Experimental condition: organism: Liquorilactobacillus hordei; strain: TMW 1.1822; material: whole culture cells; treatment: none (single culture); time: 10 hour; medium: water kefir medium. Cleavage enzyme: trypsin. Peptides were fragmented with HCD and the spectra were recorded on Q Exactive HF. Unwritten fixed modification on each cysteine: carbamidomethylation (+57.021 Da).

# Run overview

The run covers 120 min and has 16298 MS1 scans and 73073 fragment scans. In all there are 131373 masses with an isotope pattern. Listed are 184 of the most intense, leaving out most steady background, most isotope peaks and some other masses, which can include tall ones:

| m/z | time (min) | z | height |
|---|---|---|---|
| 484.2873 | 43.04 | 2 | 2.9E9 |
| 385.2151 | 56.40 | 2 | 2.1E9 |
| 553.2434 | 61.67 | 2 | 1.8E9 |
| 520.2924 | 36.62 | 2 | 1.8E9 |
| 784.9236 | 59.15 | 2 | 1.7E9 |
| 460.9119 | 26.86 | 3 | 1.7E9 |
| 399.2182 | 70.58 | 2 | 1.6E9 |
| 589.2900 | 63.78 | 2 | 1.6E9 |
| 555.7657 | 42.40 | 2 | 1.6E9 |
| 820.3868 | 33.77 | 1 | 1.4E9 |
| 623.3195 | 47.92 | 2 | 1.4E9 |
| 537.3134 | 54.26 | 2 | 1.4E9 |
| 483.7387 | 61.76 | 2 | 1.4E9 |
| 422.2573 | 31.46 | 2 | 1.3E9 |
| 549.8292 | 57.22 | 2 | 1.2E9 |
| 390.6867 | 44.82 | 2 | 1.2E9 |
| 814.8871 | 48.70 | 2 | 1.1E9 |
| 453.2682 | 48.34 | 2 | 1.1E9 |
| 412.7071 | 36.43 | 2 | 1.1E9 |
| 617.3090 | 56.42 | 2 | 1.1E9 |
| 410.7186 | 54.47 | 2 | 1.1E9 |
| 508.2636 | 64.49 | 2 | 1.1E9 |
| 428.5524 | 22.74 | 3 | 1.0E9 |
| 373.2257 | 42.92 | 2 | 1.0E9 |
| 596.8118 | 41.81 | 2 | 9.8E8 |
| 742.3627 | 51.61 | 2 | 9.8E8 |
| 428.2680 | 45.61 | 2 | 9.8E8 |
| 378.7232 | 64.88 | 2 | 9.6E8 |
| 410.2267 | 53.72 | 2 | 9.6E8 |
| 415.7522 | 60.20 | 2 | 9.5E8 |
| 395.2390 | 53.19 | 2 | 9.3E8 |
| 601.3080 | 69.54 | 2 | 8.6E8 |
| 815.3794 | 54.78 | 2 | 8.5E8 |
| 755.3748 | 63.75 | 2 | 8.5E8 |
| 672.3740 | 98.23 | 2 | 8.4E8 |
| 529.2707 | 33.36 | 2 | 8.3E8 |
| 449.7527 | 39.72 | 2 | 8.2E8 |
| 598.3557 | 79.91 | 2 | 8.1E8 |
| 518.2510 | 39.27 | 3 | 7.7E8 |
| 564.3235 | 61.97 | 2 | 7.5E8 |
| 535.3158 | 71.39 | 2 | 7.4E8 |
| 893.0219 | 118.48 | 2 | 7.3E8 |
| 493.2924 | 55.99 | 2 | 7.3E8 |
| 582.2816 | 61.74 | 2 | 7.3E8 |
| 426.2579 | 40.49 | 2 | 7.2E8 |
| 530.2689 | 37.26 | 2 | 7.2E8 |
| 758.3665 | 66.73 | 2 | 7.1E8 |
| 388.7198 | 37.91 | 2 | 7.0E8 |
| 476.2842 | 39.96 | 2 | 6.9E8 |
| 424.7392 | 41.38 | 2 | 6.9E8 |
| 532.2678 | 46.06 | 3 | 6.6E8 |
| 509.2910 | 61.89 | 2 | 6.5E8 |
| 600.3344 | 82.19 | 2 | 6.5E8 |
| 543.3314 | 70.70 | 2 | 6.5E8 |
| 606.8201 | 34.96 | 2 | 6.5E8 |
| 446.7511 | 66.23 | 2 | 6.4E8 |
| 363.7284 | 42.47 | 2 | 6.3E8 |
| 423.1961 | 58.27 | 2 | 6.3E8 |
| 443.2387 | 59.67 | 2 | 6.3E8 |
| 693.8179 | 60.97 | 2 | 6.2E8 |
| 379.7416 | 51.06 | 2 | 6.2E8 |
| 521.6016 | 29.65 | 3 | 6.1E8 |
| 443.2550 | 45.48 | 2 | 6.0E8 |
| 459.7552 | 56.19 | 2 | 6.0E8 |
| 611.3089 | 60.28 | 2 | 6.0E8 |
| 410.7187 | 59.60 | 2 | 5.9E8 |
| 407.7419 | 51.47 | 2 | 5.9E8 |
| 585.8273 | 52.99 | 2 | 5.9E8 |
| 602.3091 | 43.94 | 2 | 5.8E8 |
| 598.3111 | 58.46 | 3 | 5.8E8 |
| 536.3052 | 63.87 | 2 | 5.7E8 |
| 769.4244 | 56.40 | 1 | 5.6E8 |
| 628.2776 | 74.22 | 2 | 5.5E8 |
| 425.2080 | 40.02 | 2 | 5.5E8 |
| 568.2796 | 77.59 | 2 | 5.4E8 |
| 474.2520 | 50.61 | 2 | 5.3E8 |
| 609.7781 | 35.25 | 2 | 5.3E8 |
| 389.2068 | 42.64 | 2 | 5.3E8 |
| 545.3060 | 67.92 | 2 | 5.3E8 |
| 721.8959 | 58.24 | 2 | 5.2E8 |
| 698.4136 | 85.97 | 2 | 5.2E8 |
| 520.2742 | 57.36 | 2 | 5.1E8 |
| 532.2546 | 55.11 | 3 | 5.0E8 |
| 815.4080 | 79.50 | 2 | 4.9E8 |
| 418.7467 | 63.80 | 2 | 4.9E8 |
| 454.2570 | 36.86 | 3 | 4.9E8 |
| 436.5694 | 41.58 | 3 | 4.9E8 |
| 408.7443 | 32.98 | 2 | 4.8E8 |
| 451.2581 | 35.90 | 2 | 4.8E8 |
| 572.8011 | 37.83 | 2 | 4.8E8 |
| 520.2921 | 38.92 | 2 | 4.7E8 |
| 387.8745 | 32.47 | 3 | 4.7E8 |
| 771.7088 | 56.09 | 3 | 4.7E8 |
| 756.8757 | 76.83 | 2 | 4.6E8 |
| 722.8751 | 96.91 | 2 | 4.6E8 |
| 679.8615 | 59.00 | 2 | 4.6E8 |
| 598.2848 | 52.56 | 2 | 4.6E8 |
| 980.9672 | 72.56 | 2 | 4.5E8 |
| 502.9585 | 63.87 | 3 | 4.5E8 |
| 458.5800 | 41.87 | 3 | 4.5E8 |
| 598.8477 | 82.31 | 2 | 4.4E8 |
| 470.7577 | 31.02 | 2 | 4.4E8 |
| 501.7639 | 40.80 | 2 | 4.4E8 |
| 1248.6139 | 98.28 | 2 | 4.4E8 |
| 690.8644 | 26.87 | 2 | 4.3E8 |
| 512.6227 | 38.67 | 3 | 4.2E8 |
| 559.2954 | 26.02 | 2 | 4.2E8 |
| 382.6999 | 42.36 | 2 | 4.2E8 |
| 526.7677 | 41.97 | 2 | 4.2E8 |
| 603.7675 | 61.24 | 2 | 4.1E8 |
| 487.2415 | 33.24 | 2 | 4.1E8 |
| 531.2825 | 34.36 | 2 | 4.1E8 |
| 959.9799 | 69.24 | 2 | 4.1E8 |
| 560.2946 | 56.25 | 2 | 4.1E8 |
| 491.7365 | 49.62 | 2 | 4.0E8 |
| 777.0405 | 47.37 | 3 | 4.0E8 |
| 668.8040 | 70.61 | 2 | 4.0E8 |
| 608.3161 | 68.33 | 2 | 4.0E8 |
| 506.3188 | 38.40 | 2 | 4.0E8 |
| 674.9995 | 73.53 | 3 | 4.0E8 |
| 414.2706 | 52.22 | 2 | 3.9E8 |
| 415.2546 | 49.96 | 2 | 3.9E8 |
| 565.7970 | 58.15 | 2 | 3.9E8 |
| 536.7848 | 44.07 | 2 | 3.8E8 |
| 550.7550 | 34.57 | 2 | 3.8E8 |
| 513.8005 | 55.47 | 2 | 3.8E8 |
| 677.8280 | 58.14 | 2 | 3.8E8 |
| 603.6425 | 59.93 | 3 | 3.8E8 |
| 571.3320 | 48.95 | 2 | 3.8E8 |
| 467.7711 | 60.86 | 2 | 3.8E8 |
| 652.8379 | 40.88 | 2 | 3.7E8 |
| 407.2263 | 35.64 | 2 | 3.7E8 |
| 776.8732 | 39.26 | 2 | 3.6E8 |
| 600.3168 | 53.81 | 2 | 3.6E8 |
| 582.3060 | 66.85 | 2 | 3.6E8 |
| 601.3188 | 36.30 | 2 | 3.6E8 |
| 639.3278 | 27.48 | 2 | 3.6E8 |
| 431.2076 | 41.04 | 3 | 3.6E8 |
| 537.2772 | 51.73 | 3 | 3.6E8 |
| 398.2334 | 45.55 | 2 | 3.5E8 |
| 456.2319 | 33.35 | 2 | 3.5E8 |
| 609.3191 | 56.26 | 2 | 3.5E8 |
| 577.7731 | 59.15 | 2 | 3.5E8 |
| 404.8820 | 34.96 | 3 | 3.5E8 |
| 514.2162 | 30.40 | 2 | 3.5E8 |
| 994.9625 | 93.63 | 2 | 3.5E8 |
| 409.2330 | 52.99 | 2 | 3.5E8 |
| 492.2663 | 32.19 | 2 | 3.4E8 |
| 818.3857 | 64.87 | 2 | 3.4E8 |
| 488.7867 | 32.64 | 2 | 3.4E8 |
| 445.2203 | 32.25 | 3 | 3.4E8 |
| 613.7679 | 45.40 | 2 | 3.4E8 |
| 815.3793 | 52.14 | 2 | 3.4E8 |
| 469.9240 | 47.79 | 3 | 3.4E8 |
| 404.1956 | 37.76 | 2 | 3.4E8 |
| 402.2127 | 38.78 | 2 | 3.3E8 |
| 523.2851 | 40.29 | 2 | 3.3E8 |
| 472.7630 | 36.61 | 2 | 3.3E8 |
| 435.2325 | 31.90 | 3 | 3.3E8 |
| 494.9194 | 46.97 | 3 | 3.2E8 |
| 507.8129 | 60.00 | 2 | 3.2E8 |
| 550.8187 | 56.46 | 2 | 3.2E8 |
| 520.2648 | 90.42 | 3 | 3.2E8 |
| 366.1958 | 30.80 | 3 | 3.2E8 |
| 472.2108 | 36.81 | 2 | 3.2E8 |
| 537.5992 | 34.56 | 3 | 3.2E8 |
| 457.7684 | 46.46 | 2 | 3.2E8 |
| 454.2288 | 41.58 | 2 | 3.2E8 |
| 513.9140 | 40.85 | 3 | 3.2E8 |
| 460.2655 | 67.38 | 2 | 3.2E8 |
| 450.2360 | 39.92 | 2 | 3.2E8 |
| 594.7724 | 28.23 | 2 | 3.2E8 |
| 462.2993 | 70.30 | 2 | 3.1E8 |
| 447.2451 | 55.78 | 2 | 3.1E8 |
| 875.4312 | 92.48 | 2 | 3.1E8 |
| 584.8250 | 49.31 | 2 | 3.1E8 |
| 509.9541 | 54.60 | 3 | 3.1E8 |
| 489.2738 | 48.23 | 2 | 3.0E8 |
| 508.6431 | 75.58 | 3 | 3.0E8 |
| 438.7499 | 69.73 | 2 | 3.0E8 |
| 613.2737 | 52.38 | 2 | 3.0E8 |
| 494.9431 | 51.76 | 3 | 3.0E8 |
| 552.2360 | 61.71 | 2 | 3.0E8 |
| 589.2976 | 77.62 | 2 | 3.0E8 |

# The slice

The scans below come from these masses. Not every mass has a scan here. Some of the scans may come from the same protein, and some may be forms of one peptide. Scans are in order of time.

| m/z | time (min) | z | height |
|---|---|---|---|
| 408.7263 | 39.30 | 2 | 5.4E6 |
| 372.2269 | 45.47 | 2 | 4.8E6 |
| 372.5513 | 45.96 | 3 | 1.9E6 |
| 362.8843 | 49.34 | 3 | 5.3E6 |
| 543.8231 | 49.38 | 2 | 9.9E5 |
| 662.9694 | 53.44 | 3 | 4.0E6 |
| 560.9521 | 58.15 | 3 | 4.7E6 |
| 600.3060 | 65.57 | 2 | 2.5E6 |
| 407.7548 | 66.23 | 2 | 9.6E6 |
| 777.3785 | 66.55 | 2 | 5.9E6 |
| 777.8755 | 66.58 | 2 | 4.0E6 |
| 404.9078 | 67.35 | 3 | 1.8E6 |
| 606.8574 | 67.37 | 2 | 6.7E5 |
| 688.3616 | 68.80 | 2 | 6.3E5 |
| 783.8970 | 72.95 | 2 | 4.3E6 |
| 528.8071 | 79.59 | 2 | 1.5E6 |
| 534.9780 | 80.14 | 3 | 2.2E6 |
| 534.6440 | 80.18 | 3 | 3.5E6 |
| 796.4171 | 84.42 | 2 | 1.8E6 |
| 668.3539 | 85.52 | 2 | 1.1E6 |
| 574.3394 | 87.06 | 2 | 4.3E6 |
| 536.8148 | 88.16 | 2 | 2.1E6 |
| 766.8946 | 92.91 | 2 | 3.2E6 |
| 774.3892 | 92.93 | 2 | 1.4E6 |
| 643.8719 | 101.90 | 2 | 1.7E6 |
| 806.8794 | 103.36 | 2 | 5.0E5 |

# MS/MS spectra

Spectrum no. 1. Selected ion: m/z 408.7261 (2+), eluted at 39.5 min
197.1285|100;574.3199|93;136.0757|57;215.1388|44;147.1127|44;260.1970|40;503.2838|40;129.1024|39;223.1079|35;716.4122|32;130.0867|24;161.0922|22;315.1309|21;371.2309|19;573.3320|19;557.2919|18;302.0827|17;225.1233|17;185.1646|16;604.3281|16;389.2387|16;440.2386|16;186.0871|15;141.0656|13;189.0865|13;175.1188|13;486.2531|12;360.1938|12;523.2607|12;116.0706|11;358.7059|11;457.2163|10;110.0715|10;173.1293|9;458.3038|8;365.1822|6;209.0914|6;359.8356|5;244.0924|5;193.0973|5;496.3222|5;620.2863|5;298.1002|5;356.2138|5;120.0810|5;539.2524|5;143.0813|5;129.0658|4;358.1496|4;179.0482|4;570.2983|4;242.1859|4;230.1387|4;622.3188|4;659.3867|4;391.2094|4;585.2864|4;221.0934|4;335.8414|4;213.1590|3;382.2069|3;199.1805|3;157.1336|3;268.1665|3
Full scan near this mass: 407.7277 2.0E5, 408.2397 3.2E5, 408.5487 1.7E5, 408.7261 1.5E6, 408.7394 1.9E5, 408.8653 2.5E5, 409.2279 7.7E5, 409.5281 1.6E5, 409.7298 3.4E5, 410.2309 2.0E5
Explained peaks:
- 129.10: y1-18
- 130.09: y1-17
- 147.11: y1
- 215.14: a2
- 225.12: b2-18
- 242.19: y2-18
- 260.20: y2
- 315.13: internal-ANE
- 371.23: y3-18
- 389.24: y3
- 486.25: y4-17
- 503.28: y4
- 557.29: y5-17
- 574.32: y5
Proposed sequence: EIANELK
ID confidence: 65%
Competing matches: another sequence or form 35%

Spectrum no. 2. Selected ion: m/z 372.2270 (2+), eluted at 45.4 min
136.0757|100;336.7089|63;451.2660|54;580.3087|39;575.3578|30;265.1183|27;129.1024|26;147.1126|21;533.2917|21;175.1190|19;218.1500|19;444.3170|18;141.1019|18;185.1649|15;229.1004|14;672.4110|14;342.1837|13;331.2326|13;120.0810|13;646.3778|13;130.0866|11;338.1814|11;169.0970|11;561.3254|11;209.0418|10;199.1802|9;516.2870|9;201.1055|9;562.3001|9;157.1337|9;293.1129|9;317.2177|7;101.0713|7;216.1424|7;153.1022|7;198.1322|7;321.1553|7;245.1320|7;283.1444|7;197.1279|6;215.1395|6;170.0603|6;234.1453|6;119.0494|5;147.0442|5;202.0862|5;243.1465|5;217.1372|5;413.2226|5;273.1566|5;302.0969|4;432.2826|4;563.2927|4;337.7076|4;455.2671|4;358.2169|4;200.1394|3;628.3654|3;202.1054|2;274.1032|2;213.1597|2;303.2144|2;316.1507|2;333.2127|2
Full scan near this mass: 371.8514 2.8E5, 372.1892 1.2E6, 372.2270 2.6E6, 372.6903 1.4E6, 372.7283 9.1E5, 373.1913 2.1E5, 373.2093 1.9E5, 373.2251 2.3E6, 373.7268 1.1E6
Explained peaks:
- 129.10: y1-18
- 130.09: y1-17
- 141.10: a2
- 147.11: y1
- 169.10: b2
- 200.14: y2-18
- 218.15: y2
- 331.23: y3
- 336.71: y6^2
- 342.18: internal-PMI
- 358.22: internal-MII
- 413.22: b4
- 444.32: y4
- 455.27: internal-PMII
- 575.36: y5
- 672.41: y6
Proposed sequence: APMIIAK
ID confidence: 99%
Competing matches: nothing close
Protein: Glycosyl transferase family 1 (BSQ49_11090, A0A3S6QRE8, Liquorilactobacillus hordei)

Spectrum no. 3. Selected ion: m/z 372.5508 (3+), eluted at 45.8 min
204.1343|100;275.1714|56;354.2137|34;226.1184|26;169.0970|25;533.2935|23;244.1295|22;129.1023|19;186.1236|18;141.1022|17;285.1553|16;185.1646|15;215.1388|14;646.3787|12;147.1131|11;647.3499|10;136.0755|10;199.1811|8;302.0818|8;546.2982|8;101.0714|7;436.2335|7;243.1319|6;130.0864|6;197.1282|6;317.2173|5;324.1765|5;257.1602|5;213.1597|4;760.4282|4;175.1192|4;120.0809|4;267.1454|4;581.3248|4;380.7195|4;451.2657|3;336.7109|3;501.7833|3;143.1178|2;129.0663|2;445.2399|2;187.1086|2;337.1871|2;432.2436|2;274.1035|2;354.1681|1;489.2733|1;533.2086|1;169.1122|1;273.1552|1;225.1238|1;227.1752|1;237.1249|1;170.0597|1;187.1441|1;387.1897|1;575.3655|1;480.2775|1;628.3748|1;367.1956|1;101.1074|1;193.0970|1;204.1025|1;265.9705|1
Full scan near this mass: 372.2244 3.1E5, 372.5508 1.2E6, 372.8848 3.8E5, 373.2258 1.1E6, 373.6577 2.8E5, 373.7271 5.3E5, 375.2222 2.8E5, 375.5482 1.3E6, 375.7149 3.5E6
Explained peaks:
- 101.11: immonium K
- 175.12: y1
- 199.18: a2
- 227.18: b2
- 324.18: y6^2
- 380.72: y7^2
- 436.23: y8-18^2
- 445.24: y8^2
- 489.27: y4
- 501.78: y9^2
- 546.30: y5
- 647.35: y6
- 760.43: y7
Proposed sequence: LLELTGGKER
ID confidence: 90%
Competing matches: nothing close
Protein: Acetate kinase (ackA, A0A3Q8C9Y6, Liquorilactobacillus hordei)
Likely also present: VLTDGLK (2+), giving y1 147.11, b2 213.16, y3 317.22, y4 432.24, y5 533.29, y6 646.38

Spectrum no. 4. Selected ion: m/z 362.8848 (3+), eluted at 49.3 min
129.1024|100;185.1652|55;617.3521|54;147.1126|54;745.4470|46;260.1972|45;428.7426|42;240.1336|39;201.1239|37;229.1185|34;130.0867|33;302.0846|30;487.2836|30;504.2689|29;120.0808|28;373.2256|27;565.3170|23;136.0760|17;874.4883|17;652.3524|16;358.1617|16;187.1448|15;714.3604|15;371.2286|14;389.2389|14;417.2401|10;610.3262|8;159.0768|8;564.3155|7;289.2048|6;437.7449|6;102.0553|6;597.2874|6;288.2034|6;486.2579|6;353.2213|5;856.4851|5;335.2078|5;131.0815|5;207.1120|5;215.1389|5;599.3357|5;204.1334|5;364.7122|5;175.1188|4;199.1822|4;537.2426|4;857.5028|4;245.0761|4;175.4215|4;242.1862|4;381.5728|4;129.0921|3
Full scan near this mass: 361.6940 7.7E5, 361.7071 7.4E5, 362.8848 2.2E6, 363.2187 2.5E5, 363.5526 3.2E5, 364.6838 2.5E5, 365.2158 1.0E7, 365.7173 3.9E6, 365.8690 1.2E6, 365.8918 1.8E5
Explained peaks:
- 102.06: immonium E
- 129.10: y1-18
- 130.09: y1-17
- 147.11: y1
- 185.17: a2
- 201.12: internal-VE-28
- 229.12: internal-VE
- 242.19: y2-18
- 245.08: internal-DE
- 260.20: y2
- 358.16: internal-LDE
- 364.71: y6-17^2
- 371.23: y3-18
- 373.23: y6^2
- 389.24: y3
- 428.74: y7-18^2
- 437.74: y7^2
- 486.26: y4-18
- 487.28: y8^2
- 504.27: y4
- 599.34: y5-18
- 617.35: y5
- 745.45: y6
- 856.49: y7-18
- 874.49: y7
Proposed sequence: IVEKLDEIK
ID confidence: 99%
Competing matches: nothing close
Protein: Acetate kinase (ackA, A0A3Q8C9Y6, Liquorilactobacillus hordei)

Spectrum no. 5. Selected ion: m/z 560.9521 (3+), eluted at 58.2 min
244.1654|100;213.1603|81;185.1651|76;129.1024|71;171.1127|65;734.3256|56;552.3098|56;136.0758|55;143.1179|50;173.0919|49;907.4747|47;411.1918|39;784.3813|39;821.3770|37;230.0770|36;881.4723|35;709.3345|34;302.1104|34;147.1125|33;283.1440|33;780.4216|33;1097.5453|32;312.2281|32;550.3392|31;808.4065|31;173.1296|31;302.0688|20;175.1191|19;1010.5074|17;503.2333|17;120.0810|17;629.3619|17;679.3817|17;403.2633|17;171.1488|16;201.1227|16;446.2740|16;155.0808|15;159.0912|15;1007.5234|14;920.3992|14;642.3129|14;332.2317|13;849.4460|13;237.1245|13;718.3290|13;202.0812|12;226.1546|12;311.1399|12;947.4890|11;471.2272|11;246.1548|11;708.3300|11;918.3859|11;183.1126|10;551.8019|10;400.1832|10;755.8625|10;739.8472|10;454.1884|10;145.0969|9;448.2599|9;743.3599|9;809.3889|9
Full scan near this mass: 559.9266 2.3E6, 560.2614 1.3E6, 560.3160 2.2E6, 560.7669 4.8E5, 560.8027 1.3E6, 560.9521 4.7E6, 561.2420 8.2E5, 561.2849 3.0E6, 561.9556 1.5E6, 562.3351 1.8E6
Explained peaks:
- 120.08: immonium F
- 129.10: y1-18
- 143.12: a2
- 147.11: y1
- 171.11: b2
- 332.23: y3
- 400.18: internal-GLND
- 403.26: y4
- 550.34: y5
- 642.31: y12^2
- 679.38: y6
- 755.86: y14^2
- 780.42: y7
- 784.38: y15^2
- 881.47: y8
- 1010.51: y9
- 1097.55: y10
Proposed sequence: IGLNDASETTEFAGKK
ID confidence: 99%
Competing matches: nothing close
Protein: Acetate kinase (ackA, A0A3Q8C9Y6, Liquorilactobacillus hordei)

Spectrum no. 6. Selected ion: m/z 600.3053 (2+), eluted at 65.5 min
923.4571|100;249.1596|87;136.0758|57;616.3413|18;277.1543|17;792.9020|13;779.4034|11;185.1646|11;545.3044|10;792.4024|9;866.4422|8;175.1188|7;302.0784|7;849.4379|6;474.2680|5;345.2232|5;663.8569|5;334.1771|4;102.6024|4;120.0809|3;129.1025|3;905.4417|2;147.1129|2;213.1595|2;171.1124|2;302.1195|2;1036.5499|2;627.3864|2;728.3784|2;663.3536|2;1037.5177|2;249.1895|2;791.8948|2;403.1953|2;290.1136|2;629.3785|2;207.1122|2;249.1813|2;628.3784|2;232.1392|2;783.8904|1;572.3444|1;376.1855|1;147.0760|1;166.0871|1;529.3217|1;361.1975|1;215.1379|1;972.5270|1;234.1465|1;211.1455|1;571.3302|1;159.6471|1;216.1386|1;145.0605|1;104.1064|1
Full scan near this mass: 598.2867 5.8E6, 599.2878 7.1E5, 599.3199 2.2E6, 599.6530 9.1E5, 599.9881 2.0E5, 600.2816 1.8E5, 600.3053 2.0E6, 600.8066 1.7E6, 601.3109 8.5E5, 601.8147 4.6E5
Explained peaks:
- 136.08: immonium Y
- 145.06: internal-GS
- 171.11: internal-IG
- 175.12: y1
- 232.14: y2
- 249.16: a2
- 277.15: b2
- 334.18: b3
- 345.22: y3
- 403.20: b4-18
- 474.27: y4
- 545.30: y5
- 616.34: y6
- 779.40: y7
- 866.44: y8
- 905.44: y9-18
- 923.46: y9
- 1036.55: y10
Proposed sequence: YIGSYAAELGR
ID confidence: 99%
Competing matches: nothing close
Protein: Acetate kinase (ackA, A0A3Q8C9Y6, Liquorilactobacillus hordei)

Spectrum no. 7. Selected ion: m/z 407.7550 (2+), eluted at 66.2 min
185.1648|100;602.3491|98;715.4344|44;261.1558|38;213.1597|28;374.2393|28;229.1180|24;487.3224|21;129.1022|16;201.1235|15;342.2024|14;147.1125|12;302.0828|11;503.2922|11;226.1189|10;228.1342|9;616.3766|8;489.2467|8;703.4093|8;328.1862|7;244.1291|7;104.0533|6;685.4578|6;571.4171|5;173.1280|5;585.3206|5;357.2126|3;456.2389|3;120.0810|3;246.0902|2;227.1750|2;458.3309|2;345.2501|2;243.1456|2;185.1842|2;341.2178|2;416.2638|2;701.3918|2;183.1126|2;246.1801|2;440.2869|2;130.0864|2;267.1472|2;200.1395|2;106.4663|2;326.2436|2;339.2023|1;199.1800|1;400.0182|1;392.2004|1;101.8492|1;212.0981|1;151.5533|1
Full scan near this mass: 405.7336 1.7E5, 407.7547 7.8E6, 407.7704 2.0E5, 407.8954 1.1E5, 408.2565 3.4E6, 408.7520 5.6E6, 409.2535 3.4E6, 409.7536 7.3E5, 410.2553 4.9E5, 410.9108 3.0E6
Explained peaks:
- 129.10: y1-18
- 130.09: y1-17
- 147.11: y1
- 185.16: a2
- 199.18: internal-IL-28
- 200.14: internal-LN-28
- 201.12: internal-LD-28
- 213.16: b2
- 227.18: internal-IL
- 228.13: internal-LN
- 229.12: internal-LD
- 243.15: y2-18
- 244.13: y2-17
- 261.16: y2
- 328.19: b3
- 341.22: internal-ILN
- 342.20: internal-LDI
- 357.21: y3-17
- 374.24: y3
- 487.32: y4
- 585.32: y5-17
- 602.35: y5
- 715.43: y6
Proposed sequence: VLDILNK
ID confidence: 99%
Competing matches: nothing close
Protein: Acetate kinase (ackA, A0A3Q8C9Y6, Liquorilactobacillus hordei)

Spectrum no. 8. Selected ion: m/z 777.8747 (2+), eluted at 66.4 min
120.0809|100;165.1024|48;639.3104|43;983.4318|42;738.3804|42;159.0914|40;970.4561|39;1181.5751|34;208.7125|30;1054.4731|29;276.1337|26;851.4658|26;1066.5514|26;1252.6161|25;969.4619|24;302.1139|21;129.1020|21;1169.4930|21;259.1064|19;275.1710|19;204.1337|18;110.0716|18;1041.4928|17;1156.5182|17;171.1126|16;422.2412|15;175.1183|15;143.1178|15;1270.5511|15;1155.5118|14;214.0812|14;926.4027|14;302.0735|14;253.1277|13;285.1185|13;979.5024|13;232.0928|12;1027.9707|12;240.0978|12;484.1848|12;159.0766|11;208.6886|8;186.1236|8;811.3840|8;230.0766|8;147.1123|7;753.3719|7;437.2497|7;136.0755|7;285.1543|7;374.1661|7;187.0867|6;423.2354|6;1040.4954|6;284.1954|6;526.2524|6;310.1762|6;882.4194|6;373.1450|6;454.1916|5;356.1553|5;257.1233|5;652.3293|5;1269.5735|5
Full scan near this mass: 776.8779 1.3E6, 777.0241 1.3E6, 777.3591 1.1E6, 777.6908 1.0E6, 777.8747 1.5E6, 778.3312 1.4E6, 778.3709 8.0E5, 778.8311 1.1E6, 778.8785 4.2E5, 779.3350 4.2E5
Explained peaks:
- 120.08: immonium F
- 129.10: y1-18
- 143.12: a2
- 147.11: y1
- 171.11: b2
- 186.12: y2-18
- 204.13: y2
- 275.17: y3
- 276.13: internal-FAG
- 284.20: b3
- 422.24: y4
- 652.33: y6
- 753.37: y7
- 882.42: y8
- 969.46: y9
- 1040.50: y10
- 1041.49: y10 13C
- 1155.51: y11
- 1156.52: y11 13C
- 1270.55: y12
Proposed sequence: IGLN[+0.9840]DASETTEFAGK as its M+1 isotope
ID confidence: 80%
Competing matches: IGLNDASETTEFAGK as its M+2 isotope 10%
A deamidated peptide is hard to tell from a heavier isotope of the unmodified one.
Protein: Acetate kinase (ackA, A0A3Q8C9Y6, Liquorilactobacillus hordei)

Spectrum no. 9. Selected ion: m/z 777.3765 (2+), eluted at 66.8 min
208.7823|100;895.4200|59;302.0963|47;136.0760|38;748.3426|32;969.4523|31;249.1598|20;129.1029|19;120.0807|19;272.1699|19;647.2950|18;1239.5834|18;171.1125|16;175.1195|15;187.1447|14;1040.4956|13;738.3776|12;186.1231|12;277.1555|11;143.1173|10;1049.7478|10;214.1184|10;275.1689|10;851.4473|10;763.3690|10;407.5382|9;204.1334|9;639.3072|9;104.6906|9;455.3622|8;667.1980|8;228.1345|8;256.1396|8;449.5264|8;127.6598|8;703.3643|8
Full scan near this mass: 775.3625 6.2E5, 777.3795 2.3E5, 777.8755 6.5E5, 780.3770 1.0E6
Explained peaks:
- 120.08: immonium F
- 129.10: y1-18
- 143.12: a2
- 171.11: b2
- 186.12: y2-18
- 204.13: y2
- 275.17: y3
- 969.45: y9
- 1040.50: y10
Proposed sequence: IGLNDASETTEFAGK as its M+1 isotope
ID confidence: 85%
Competing matches: another sequence or form 15%
Protein: Acetate kinase (ackA, A0A3Q8C9Y6, Liquorilactobacillus hordei)

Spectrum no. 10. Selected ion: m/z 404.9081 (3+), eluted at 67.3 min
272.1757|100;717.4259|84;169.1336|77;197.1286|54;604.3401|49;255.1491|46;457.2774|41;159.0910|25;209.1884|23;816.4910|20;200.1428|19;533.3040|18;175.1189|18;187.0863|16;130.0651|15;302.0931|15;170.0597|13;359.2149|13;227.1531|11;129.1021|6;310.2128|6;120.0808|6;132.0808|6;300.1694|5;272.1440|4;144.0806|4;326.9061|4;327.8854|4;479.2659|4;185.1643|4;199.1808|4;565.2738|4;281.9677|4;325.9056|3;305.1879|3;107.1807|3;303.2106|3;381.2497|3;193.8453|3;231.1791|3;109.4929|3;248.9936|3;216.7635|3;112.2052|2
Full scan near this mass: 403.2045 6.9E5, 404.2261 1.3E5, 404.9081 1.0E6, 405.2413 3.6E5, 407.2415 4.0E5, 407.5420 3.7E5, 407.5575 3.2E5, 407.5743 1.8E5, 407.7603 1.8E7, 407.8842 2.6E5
Explained peaks:
- 159.09: immonium W
- 169.13: internal-PV-28
- 175.12: y1
- 197.13: internal-PV
- 272.18: a2
- 300.17: b2
- 303.21: y2
- 305.19: y8^3
- 310.21: internal-IPV
- 359.21: y6^2
- 381.25: internal-PVIA
- 457.28: y8^2
- 533.30: y4
- 604.34: y5
- 717.43: y6
- 816.49: y7
Proposed sequence: WIPVIAETKR
ID confidence: 99%
Competing matches: nothing close
Protein: Glycosyl transferase family 1 (BSQ49_11090, A0A3S6QRE8, Liquorilactobacillus hordei)

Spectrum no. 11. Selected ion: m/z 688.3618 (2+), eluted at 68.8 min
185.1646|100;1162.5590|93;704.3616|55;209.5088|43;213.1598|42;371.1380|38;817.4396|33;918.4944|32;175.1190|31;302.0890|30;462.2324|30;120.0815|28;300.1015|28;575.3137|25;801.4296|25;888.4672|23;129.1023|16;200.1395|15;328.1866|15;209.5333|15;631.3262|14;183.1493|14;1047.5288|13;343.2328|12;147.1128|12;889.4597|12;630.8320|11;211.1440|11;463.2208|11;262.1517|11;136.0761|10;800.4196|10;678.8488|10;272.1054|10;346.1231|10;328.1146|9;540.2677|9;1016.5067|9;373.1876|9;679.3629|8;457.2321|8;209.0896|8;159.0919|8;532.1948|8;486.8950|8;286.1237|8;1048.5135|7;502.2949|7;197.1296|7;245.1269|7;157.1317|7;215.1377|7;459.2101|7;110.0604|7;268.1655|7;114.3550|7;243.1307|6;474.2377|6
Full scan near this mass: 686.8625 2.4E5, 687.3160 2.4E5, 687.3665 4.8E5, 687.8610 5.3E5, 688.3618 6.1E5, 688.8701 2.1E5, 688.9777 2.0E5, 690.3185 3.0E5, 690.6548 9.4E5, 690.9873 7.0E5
Explained peaks: no assignments
Proposed sequence: unassigned

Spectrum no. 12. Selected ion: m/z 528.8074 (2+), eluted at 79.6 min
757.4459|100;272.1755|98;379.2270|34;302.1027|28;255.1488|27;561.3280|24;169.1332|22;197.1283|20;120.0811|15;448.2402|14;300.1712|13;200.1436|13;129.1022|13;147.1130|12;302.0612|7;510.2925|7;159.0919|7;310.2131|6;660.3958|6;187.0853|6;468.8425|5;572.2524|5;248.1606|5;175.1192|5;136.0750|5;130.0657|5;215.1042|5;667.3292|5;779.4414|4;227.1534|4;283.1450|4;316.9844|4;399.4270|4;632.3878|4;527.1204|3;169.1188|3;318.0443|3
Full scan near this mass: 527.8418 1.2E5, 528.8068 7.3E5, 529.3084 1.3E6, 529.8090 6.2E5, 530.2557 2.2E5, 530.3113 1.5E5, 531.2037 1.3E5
Against scan 10, this peptide measures about 156.10 Da lighter. Shared peaks include that scan's b2. Shifted by that mass, divided by the ion's charge: scan 10's y2 to 147.11 (y1 here), y5 to 448.24 (y4 here), y6 to 561.33 (y5 here), y7 to 660.40 (y6 here), y8^2 to 379.23 (y7^2 here).
Explained peaks:
- 129.10: y1-18
- 147.11: y1
- 159.09: immonium W
- 169.13: internal-PV-28
- 197.13: internal-PV
- 248.16: y2
- 272.18: a2
- 300.17: b2
- 310.21: internal-IPV
- 379.23: y7^2
- 448.24: y4
- 510.29: internal-PVIAE
- 561.33: y5
- 660.40: y6
- 757.45: y7
Proposed sequence: WIPVIAETK
ID confidence: 99%
Competing matches: nothing close
Protein: Glycosyl transferase family 1 (BSQ49_11090, A0A3S6QRE8, Liquorilactobacillus hordei)

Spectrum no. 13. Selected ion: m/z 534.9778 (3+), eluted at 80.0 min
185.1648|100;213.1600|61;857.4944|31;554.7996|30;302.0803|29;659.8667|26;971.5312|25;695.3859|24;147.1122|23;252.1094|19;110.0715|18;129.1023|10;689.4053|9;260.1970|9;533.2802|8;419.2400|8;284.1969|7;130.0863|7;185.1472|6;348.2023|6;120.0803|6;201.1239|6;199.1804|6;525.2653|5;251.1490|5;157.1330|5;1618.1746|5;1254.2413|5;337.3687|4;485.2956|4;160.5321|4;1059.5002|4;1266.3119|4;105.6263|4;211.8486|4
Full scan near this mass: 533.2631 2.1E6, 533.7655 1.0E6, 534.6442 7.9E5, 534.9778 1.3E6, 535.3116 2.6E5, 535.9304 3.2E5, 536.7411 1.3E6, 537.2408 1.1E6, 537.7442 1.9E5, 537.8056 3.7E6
Explained peaks:
- 110.07: immonium H
- 129.10: y1-18
- 130.09: y1-17
- 147.11: y1
- 185.16: a2
- 213.16: b2
- 251.15: internal-LH
- 252.11: internal-HN
- 260.20: y2
- 284.20: b3
- 348.20: internal-PLH
- 419.24: internal-APLH
- 554.80: y10^2
- 659.87: y12^2
- 689.41: y6
- 695.39: y13^2
- 857.49: y8
- 971.53: y9
Proposed sequence: VLAPLHNPANIMAIK as its M+1 isotope
ID confidence: 99%
Competing matches: nothing close
Protein: Acetate kinase (ackA, A0A3Q8C9Y6, Liquorilactobacillus hordei)

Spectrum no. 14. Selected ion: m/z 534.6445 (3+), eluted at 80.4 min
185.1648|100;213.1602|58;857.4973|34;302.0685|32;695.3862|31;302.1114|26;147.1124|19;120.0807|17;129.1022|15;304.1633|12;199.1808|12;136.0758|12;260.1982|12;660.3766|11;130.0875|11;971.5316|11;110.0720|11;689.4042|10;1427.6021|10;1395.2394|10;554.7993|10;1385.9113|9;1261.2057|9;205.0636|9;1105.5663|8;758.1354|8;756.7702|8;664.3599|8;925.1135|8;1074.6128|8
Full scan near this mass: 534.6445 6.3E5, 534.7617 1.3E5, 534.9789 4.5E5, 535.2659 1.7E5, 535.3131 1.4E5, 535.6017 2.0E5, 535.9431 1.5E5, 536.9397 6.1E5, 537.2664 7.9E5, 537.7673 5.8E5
Explained peaks:
- 110.07: immonium H
- 129.10: y1-18
- 130.09: y1-17
- 147.11: y1
- 185.16: a2
- 213.16: b2
- 260.20: y2
- 554.80: y10^2
- 689.40: y6
- 695.39: y13^2
- 857.50: y8
- 971.53: y9
Proposed sequence: VLAPLHNPANIMAIK
ID confidence: 99%
Competing matches: nothing close
Protein: Acetate kinase (ackA, A0A3Q8C9Y6, Liquorilactobacillus hordei)

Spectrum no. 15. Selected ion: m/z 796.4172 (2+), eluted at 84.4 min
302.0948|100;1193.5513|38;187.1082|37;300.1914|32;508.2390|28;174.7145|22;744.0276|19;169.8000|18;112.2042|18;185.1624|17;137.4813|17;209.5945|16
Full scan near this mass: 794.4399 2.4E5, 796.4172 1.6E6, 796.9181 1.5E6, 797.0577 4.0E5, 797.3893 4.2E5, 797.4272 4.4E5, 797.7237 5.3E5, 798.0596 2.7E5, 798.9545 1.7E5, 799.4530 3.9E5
Explained peaks:
- 187.11: b2
- 300.19: b3
- 508.24: y4
- 1193.55: y10
Proposed sequence: SVIVNDETLITMEK
ID confidence: 85%
Competing matches: another sequence or form 15%
Protein: Acetate kinase (ackA, A0A3Q8C9Y6, Liquorilactobacillus hordei)

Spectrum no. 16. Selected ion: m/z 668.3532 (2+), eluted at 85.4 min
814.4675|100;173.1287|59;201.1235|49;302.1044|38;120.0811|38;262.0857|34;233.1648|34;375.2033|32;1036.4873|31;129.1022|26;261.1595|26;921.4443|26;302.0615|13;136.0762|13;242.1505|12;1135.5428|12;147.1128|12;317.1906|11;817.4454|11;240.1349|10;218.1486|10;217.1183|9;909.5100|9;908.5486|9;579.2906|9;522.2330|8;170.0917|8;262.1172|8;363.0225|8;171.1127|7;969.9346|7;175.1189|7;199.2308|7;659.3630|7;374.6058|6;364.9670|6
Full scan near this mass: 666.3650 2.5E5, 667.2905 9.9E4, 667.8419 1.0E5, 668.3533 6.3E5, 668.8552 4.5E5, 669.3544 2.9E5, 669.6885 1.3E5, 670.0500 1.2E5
Explained peaks:
- 120.08: immonium F
- 129.10: y1-18
- 147.11: y1
- 201.12: y2-17
- 218.15: y2
- 233.16: a2
- 261.16: b2
- 262.09: internal-NM[+15.9949]
- 262.12: internal-FN
- 375.20: b3
- 522.23: b4
- 814.47: y8
Proposed sequence: LFNM[+15.9949]PSAEVIAK
ID confidence: 75%
Competing matches: another sequence or form 25%
Protein: Acetate kinase (ackA, A0A3Q8C9Y6, Liquorilactobacillus hordei), if the peptide is right

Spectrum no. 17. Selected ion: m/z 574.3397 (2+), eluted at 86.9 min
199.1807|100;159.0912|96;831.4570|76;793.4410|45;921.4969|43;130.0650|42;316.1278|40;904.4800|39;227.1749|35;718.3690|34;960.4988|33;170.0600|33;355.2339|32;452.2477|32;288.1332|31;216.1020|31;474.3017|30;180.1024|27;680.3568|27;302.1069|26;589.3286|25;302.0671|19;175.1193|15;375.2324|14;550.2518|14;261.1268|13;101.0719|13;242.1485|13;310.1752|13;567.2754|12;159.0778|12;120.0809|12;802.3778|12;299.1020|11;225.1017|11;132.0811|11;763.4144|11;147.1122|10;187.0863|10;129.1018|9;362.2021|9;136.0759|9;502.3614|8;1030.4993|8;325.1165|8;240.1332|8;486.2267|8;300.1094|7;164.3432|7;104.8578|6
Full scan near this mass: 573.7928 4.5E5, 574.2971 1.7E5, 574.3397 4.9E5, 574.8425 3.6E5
Explained peaks:
- 101.07: immonium Q
- 129.10: y1-18
- 136.08: immonium Y
- 147.11: y1
- 199.18: a2
- 227.17: b2
- 310.18: y2
- 355.23: b3
- 452.25: y7-18^2
- 550.25: y4-17
- 567.28: y4
- 680.36: y5
- 793.44: y6
- 904.48: y7-17
- 921.50: y7
Proposed sequence: LLQLLQEYK
ID confidence: 99%
Competing matches: nothing close
Protein: Acetate kinase (ackA, A0A3Q8C9Y6, Liquorilactobacillus hordei)
Likely also present: WELEDVSLR (2+), giving y1 175.12, b2 316.13, y3 375.23, y4 474.30, y5 589.33, y6 718.37, y7 831.46, y8 960.50

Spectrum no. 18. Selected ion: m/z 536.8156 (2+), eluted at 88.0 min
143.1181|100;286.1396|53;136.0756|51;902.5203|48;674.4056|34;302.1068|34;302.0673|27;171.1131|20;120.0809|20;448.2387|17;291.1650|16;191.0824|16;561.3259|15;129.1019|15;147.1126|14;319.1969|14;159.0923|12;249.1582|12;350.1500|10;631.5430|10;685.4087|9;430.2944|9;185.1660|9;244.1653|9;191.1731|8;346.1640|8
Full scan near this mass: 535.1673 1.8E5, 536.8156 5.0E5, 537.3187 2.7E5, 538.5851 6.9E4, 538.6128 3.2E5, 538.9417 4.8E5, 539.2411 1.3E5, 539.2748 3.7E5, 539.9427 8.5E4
Explained peaks:
- 129.10: y1-18
- 143.12: a2
- 147.11: y1
- 171.11: b2
- 286.14: b3
- 319.20: y3
- 448.24: y4
- 561.33: y5
- 674.41: y6
- 902.52: y8
Proposed sequence: GIDLLLETAK
ID confidence: 99%
Competing matches: nothing close
Protein: Glycosyl transferase family 1 (BSQ49_11090, A0A3S6QRE8, Liquorilactobacillus hordei)

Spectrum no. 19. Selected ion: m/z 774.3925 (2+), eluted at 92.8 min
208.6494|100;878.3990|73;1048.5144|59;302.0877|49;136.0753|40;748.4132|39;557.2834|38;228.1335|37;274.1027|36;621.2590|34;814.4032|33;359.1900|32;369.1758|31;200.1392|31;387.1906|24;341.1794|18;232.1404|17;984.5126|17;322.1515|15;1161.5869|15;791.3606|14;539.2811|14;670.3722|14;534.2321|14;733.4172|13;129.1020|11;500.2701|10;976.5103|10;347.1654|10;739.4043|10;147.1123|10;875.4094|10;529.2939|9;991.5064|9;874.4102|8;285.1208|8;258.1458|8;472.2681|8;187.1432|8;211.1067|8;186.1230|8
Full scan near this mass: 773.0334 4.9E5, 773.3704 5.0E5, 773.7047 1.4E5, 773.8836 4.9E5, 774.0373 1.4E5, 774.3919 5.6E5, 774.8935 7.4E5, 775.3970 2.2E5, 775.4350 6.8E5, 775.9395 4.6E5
Explained peaks:
- 258.15: internal-SGI
- 274.10: b3
- 322.15: y2
- 359.19: a4
- 369.18: b4-18
- 387.19: b4
- 500.27: b5
- 529.29: a6
- 534.23: y4
- 539.28: b6-18
- 557.28: b6
- 621.26: y5
- 670.37: b7
- 739.40: b8-18
- 791.36: y7
- 814.40: y8-64
- 878.40: y8
- 1048.51: y10
- 1161.59: y11
Proposed sequence: ESGILGISGISPDM[+15.9949]R
ID confidence: 99%
Competing matches: nothing close
Protein: Acetate kinase (ackA, A0A3Q8C9Y6, Liquorilactobacillus hordei)

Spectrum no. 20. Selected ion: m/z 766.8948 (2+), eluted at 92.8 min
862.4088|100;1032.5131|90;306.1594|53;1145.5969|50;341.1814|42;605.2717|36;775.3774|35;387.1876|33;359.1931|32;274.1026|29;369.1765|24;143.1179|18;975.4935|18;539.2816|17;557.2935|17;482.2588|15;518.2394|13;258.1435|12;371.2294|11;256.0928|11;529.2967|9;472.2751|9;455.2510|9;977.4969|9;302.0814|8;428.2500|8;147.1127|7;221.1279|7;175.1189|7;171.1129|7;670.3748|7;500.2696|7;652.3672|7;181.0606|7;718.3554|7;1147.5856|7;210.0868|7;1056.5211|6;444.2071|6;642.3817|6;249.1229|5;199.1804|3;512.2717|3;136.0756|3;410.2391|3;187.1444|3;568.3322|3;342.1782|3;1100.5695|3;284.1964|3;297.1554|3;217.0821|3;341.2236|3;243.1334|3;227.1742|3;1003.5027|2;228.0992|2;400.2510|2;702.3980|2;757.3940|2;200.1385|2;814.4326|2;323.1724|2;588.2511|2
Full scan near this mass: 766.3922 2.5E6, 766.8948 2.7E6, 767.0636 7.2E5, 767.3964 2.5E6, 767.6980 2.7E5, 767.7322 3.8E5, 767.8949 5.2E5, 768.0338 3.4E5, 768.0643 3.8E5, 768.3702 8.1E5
Explained peaks:
- 143.12: internal-GI-28
- 171.11: internal-GI
- 175.12: y1
- 199.18: internal-IL-28
- 217.08: b2
- 227.17: internal-IL
- 256.09: b3-18
- 258.14: internal-SGI
- 274.10: b3
- 284.20: internal-GIL
- 306.16: y2
- 359.19: a4
- 369.18: b4-18
- 371.23: internal-SGIL
- 387.19: b4
- 472.28: a5
- 482.26: b5-18
- 500.27: b5
- 518.24: y4
- 529.30: a6
- 539.28: b6-18
- 557.29: b6
- 605.27: y5
- 642.38: a7
- 652.37: b7-18
- 670.37: b7
- 718.36: y6
- 775.38: y7
- 814.43: b9
- 862.41: y8
- 975.49: y9
- 1032.51: y10
- 1145.60: y11
Proposed sequence: ESGILGISGISPDMR as its M+1 isotope
ID confidence: 99%
Competing matches: nothing close
Protein: Acetate kinase (ackA, A0A3Q8C9Y6, Liquorilactobacillus hordei)

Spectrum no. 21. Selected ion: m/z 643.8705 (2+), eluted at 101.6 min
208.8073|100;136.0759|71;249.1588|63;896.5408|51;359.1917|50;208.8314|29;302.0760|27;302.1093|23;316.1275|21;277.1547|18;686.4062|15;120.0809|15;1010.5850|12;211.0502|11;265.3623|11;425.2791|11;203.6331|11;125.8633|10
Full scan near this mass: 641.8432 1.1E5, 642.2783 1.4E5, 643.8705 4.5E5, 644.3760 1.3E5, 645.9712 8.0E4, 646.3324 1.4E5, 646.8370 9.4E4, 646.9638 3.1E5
Explained peaks:
- 136.08: immonium Y
- 249.16: a2
- 277.15: b2
- 359.19: y3
- 686.41: y6
- 896.54: y8
- 1010.59: y9
Proposed sequence: IYNPLTLIPDK
ID confidence: 90%
Competing matches: nothing close
Protein: Glycosyl transferase family 1 (BSQ49_11090, A0A3S6QRE8, Liquorilactobacillus hordei)

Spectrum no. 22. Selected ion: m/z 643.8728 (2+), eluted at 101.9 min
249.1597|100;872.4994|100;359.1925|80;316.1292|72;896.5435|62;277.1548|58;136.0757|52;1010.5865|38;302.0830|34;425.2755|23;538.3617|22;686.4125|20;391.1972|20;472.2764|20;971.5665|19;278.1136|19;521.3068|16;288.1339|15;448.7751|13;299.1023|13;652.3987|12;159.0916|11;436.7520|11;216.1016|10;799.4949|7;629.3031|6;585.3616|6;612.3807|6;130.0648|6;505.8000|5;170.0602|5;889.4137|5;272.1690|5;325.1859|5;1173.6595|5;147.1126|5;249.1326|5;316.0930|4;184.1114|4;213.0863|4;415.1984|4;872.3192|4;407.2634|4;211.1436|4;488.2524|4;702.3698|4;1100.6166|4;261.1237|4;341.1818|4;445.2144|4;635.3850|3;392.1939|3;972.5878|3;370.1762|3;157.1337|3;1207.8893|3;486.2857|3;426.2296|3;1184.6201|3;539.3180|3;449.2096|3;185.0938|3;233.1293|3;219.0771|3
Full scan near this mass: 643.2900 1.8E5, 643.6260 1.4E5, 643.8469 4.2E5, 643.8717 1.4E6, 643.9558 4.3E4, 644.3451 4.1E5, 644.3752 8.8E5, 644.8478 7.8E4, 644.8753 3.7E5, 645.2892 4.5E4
Same precursor as scan 21 and at about the same time. Shared peaks include that scan's b2, y3, y6, y8 and y9.
Explained peaks:
- 136.08: immonium Y
- 147.11: y1
- 185.09: internal-PD-28
- 211.14: internal-PL
- 213.09: internal-PD
- 249.16: a2
- 277.15: b2
- 278.11: internal-YN
- 325.19: internal-NPL
- 341.18: y3-18
- 359.19: y3
- 391.20: b3
- 425.28: internal-PLTL
- 448.78: y8^2
- 472.28: y4
- 488.25: b4
- 505.80: y9^2
- 538.36: internal-PLTLI
- 585.36: y5
- 686.41: y6
- 799.49: y7
- 896.54: y8
- 1010.59: y9
- 1173.66: y10
Proposed sequence: IYNPLTLIPDK
ID confidence: 99%
Competing matches: nothing close
Protein: Glycosyl transferase family 1 (BSQ49_11090, A0A3S6QRE8, Liquorilactobacillus hordei)

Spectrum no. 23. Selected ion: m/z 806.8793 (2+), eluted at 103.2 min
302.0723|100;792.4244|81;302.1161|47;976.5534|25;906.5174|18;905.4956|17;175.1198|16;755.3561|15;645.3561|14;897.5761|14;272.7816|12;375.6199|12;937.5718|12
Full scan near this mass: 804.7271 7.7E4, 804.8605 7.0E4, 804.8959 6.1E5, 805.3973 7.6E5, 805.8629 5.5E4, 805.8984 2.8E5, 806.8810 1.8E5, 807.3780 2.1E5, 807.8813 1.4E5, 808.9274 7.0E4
Explained peaks:
- 175.12: y1
- 645.36: y5
- 792.42: y6
- 905.50: y7
- 976.55: y8
Proposed sequence: GTSEDM[+15.9949]AIFEDLIR
ID confidence: 90%
Competing matches: nothing close
Protein: Glycosyl transferase family 1 (BSQ49_11090, A0A3S6QRE8, Liquorilactobacillus hordei)

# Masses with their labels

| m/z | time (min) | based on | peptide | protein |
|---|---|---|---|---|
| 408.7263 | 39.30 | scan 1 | EIANELK (uncertain) | - |
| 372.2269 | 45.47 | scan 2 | APMIIAK | Glycosyl transferase family 1 (A0A3S6QRE8) |
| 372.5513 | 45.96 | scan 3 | LLELTGGKER | ackA |
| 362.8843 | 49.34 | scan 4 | IVEKLDEIK | ackA |
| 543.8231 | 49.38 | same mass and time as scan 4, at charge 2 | IVEKLDEIK | ackA |
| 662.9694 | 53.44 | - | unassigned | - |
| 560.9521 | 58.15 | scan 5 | IGLNDASETTEFAGKK | ackA |
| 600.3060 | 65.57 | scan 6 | YIGSYAAELGR | ackA |
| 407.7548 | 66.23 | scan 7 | VLDILNK | ackA |
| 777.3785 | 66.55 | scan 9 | IGLNDASETTEFAGK as its M+1 isotope | ackA |
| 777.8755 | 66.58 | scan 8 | IGLN[+0.9840]DASETTEFAGK as its M+1 isotope (uncertain) | ackA |
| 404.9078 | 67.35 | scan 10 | WIPVIAETKR | Glycosyl transferase family 1 (A0A3S6QRE8) |
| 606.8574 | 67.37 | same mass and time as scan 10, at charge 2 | WIPVIAETKR | Glycosyl transferase family 1 (A0A3S6QRE8) |
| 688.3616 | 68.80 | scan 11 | unassigned | - |
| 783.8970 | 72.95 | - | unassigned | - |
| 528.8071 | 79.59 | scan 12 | WIPVIAETK | Glycosyl transferase family 1 (A0A3S6QRE8) |
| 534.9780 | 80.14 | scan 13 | VLAPLHNPANIMAIK as its M+1 isotope | ackA |
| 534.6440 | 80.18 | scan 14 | VLAPLHNPANIMAIK | ackA |
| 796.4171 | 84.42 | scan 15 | SVIVNDETLITMEK | ackA |
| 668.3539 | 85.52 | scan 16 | LFNM[+15.9949]PSAEVIAK (uncertain) | ackA, if the peptide is right |
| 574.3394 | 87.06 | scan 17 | LLQLLQEYK | ackA |
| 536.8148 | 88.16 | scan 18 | GIDLLLETAK | Glycosyl transferase family 1 (A0A3S6QRE8) |
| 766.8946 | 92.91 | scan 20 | ESGILGISGISPDMR as its M+1 isotope | ackA |
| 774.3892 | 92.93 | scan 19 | ESGILGISGISPDM[+15.9949]R | ackA |
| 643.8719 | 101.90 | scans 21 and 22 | IYNPLTLIPDK | Glycosyl transferase family 1 (A0A3S6QRE8) |
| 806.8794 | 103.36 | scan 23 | GTSEDM[+15.9949]AIFEDLIR | Glycosyl transferase family 1 (A0A3S6QRE8) |

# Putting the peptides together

- Scans 2, 10, 12, 18, 21, 22 and 23: 6 peptides of Glycosyl transferase family 1 (BSQ49_11090, A0A3S6QRE8, Liquorilactobacillus hordei). These scans cover residues 48-54, 169-179, 200-209, 223-236 and 354-363 of its 366 residues.
- Scans 3, 4, 5, 6, 7, 8, 9, 13, 14, 15, 17, 19 and 20: 10 peptides of Acetate kinase (ackA, A0A3Q8C9Y6, Liquorilactobacillus hordei). These scans cover residues 34-49, 66-83, 99-112, 115-129, 188-197, 263-284 and 310-320 of its 397 residues. Scan 16 may belong here too.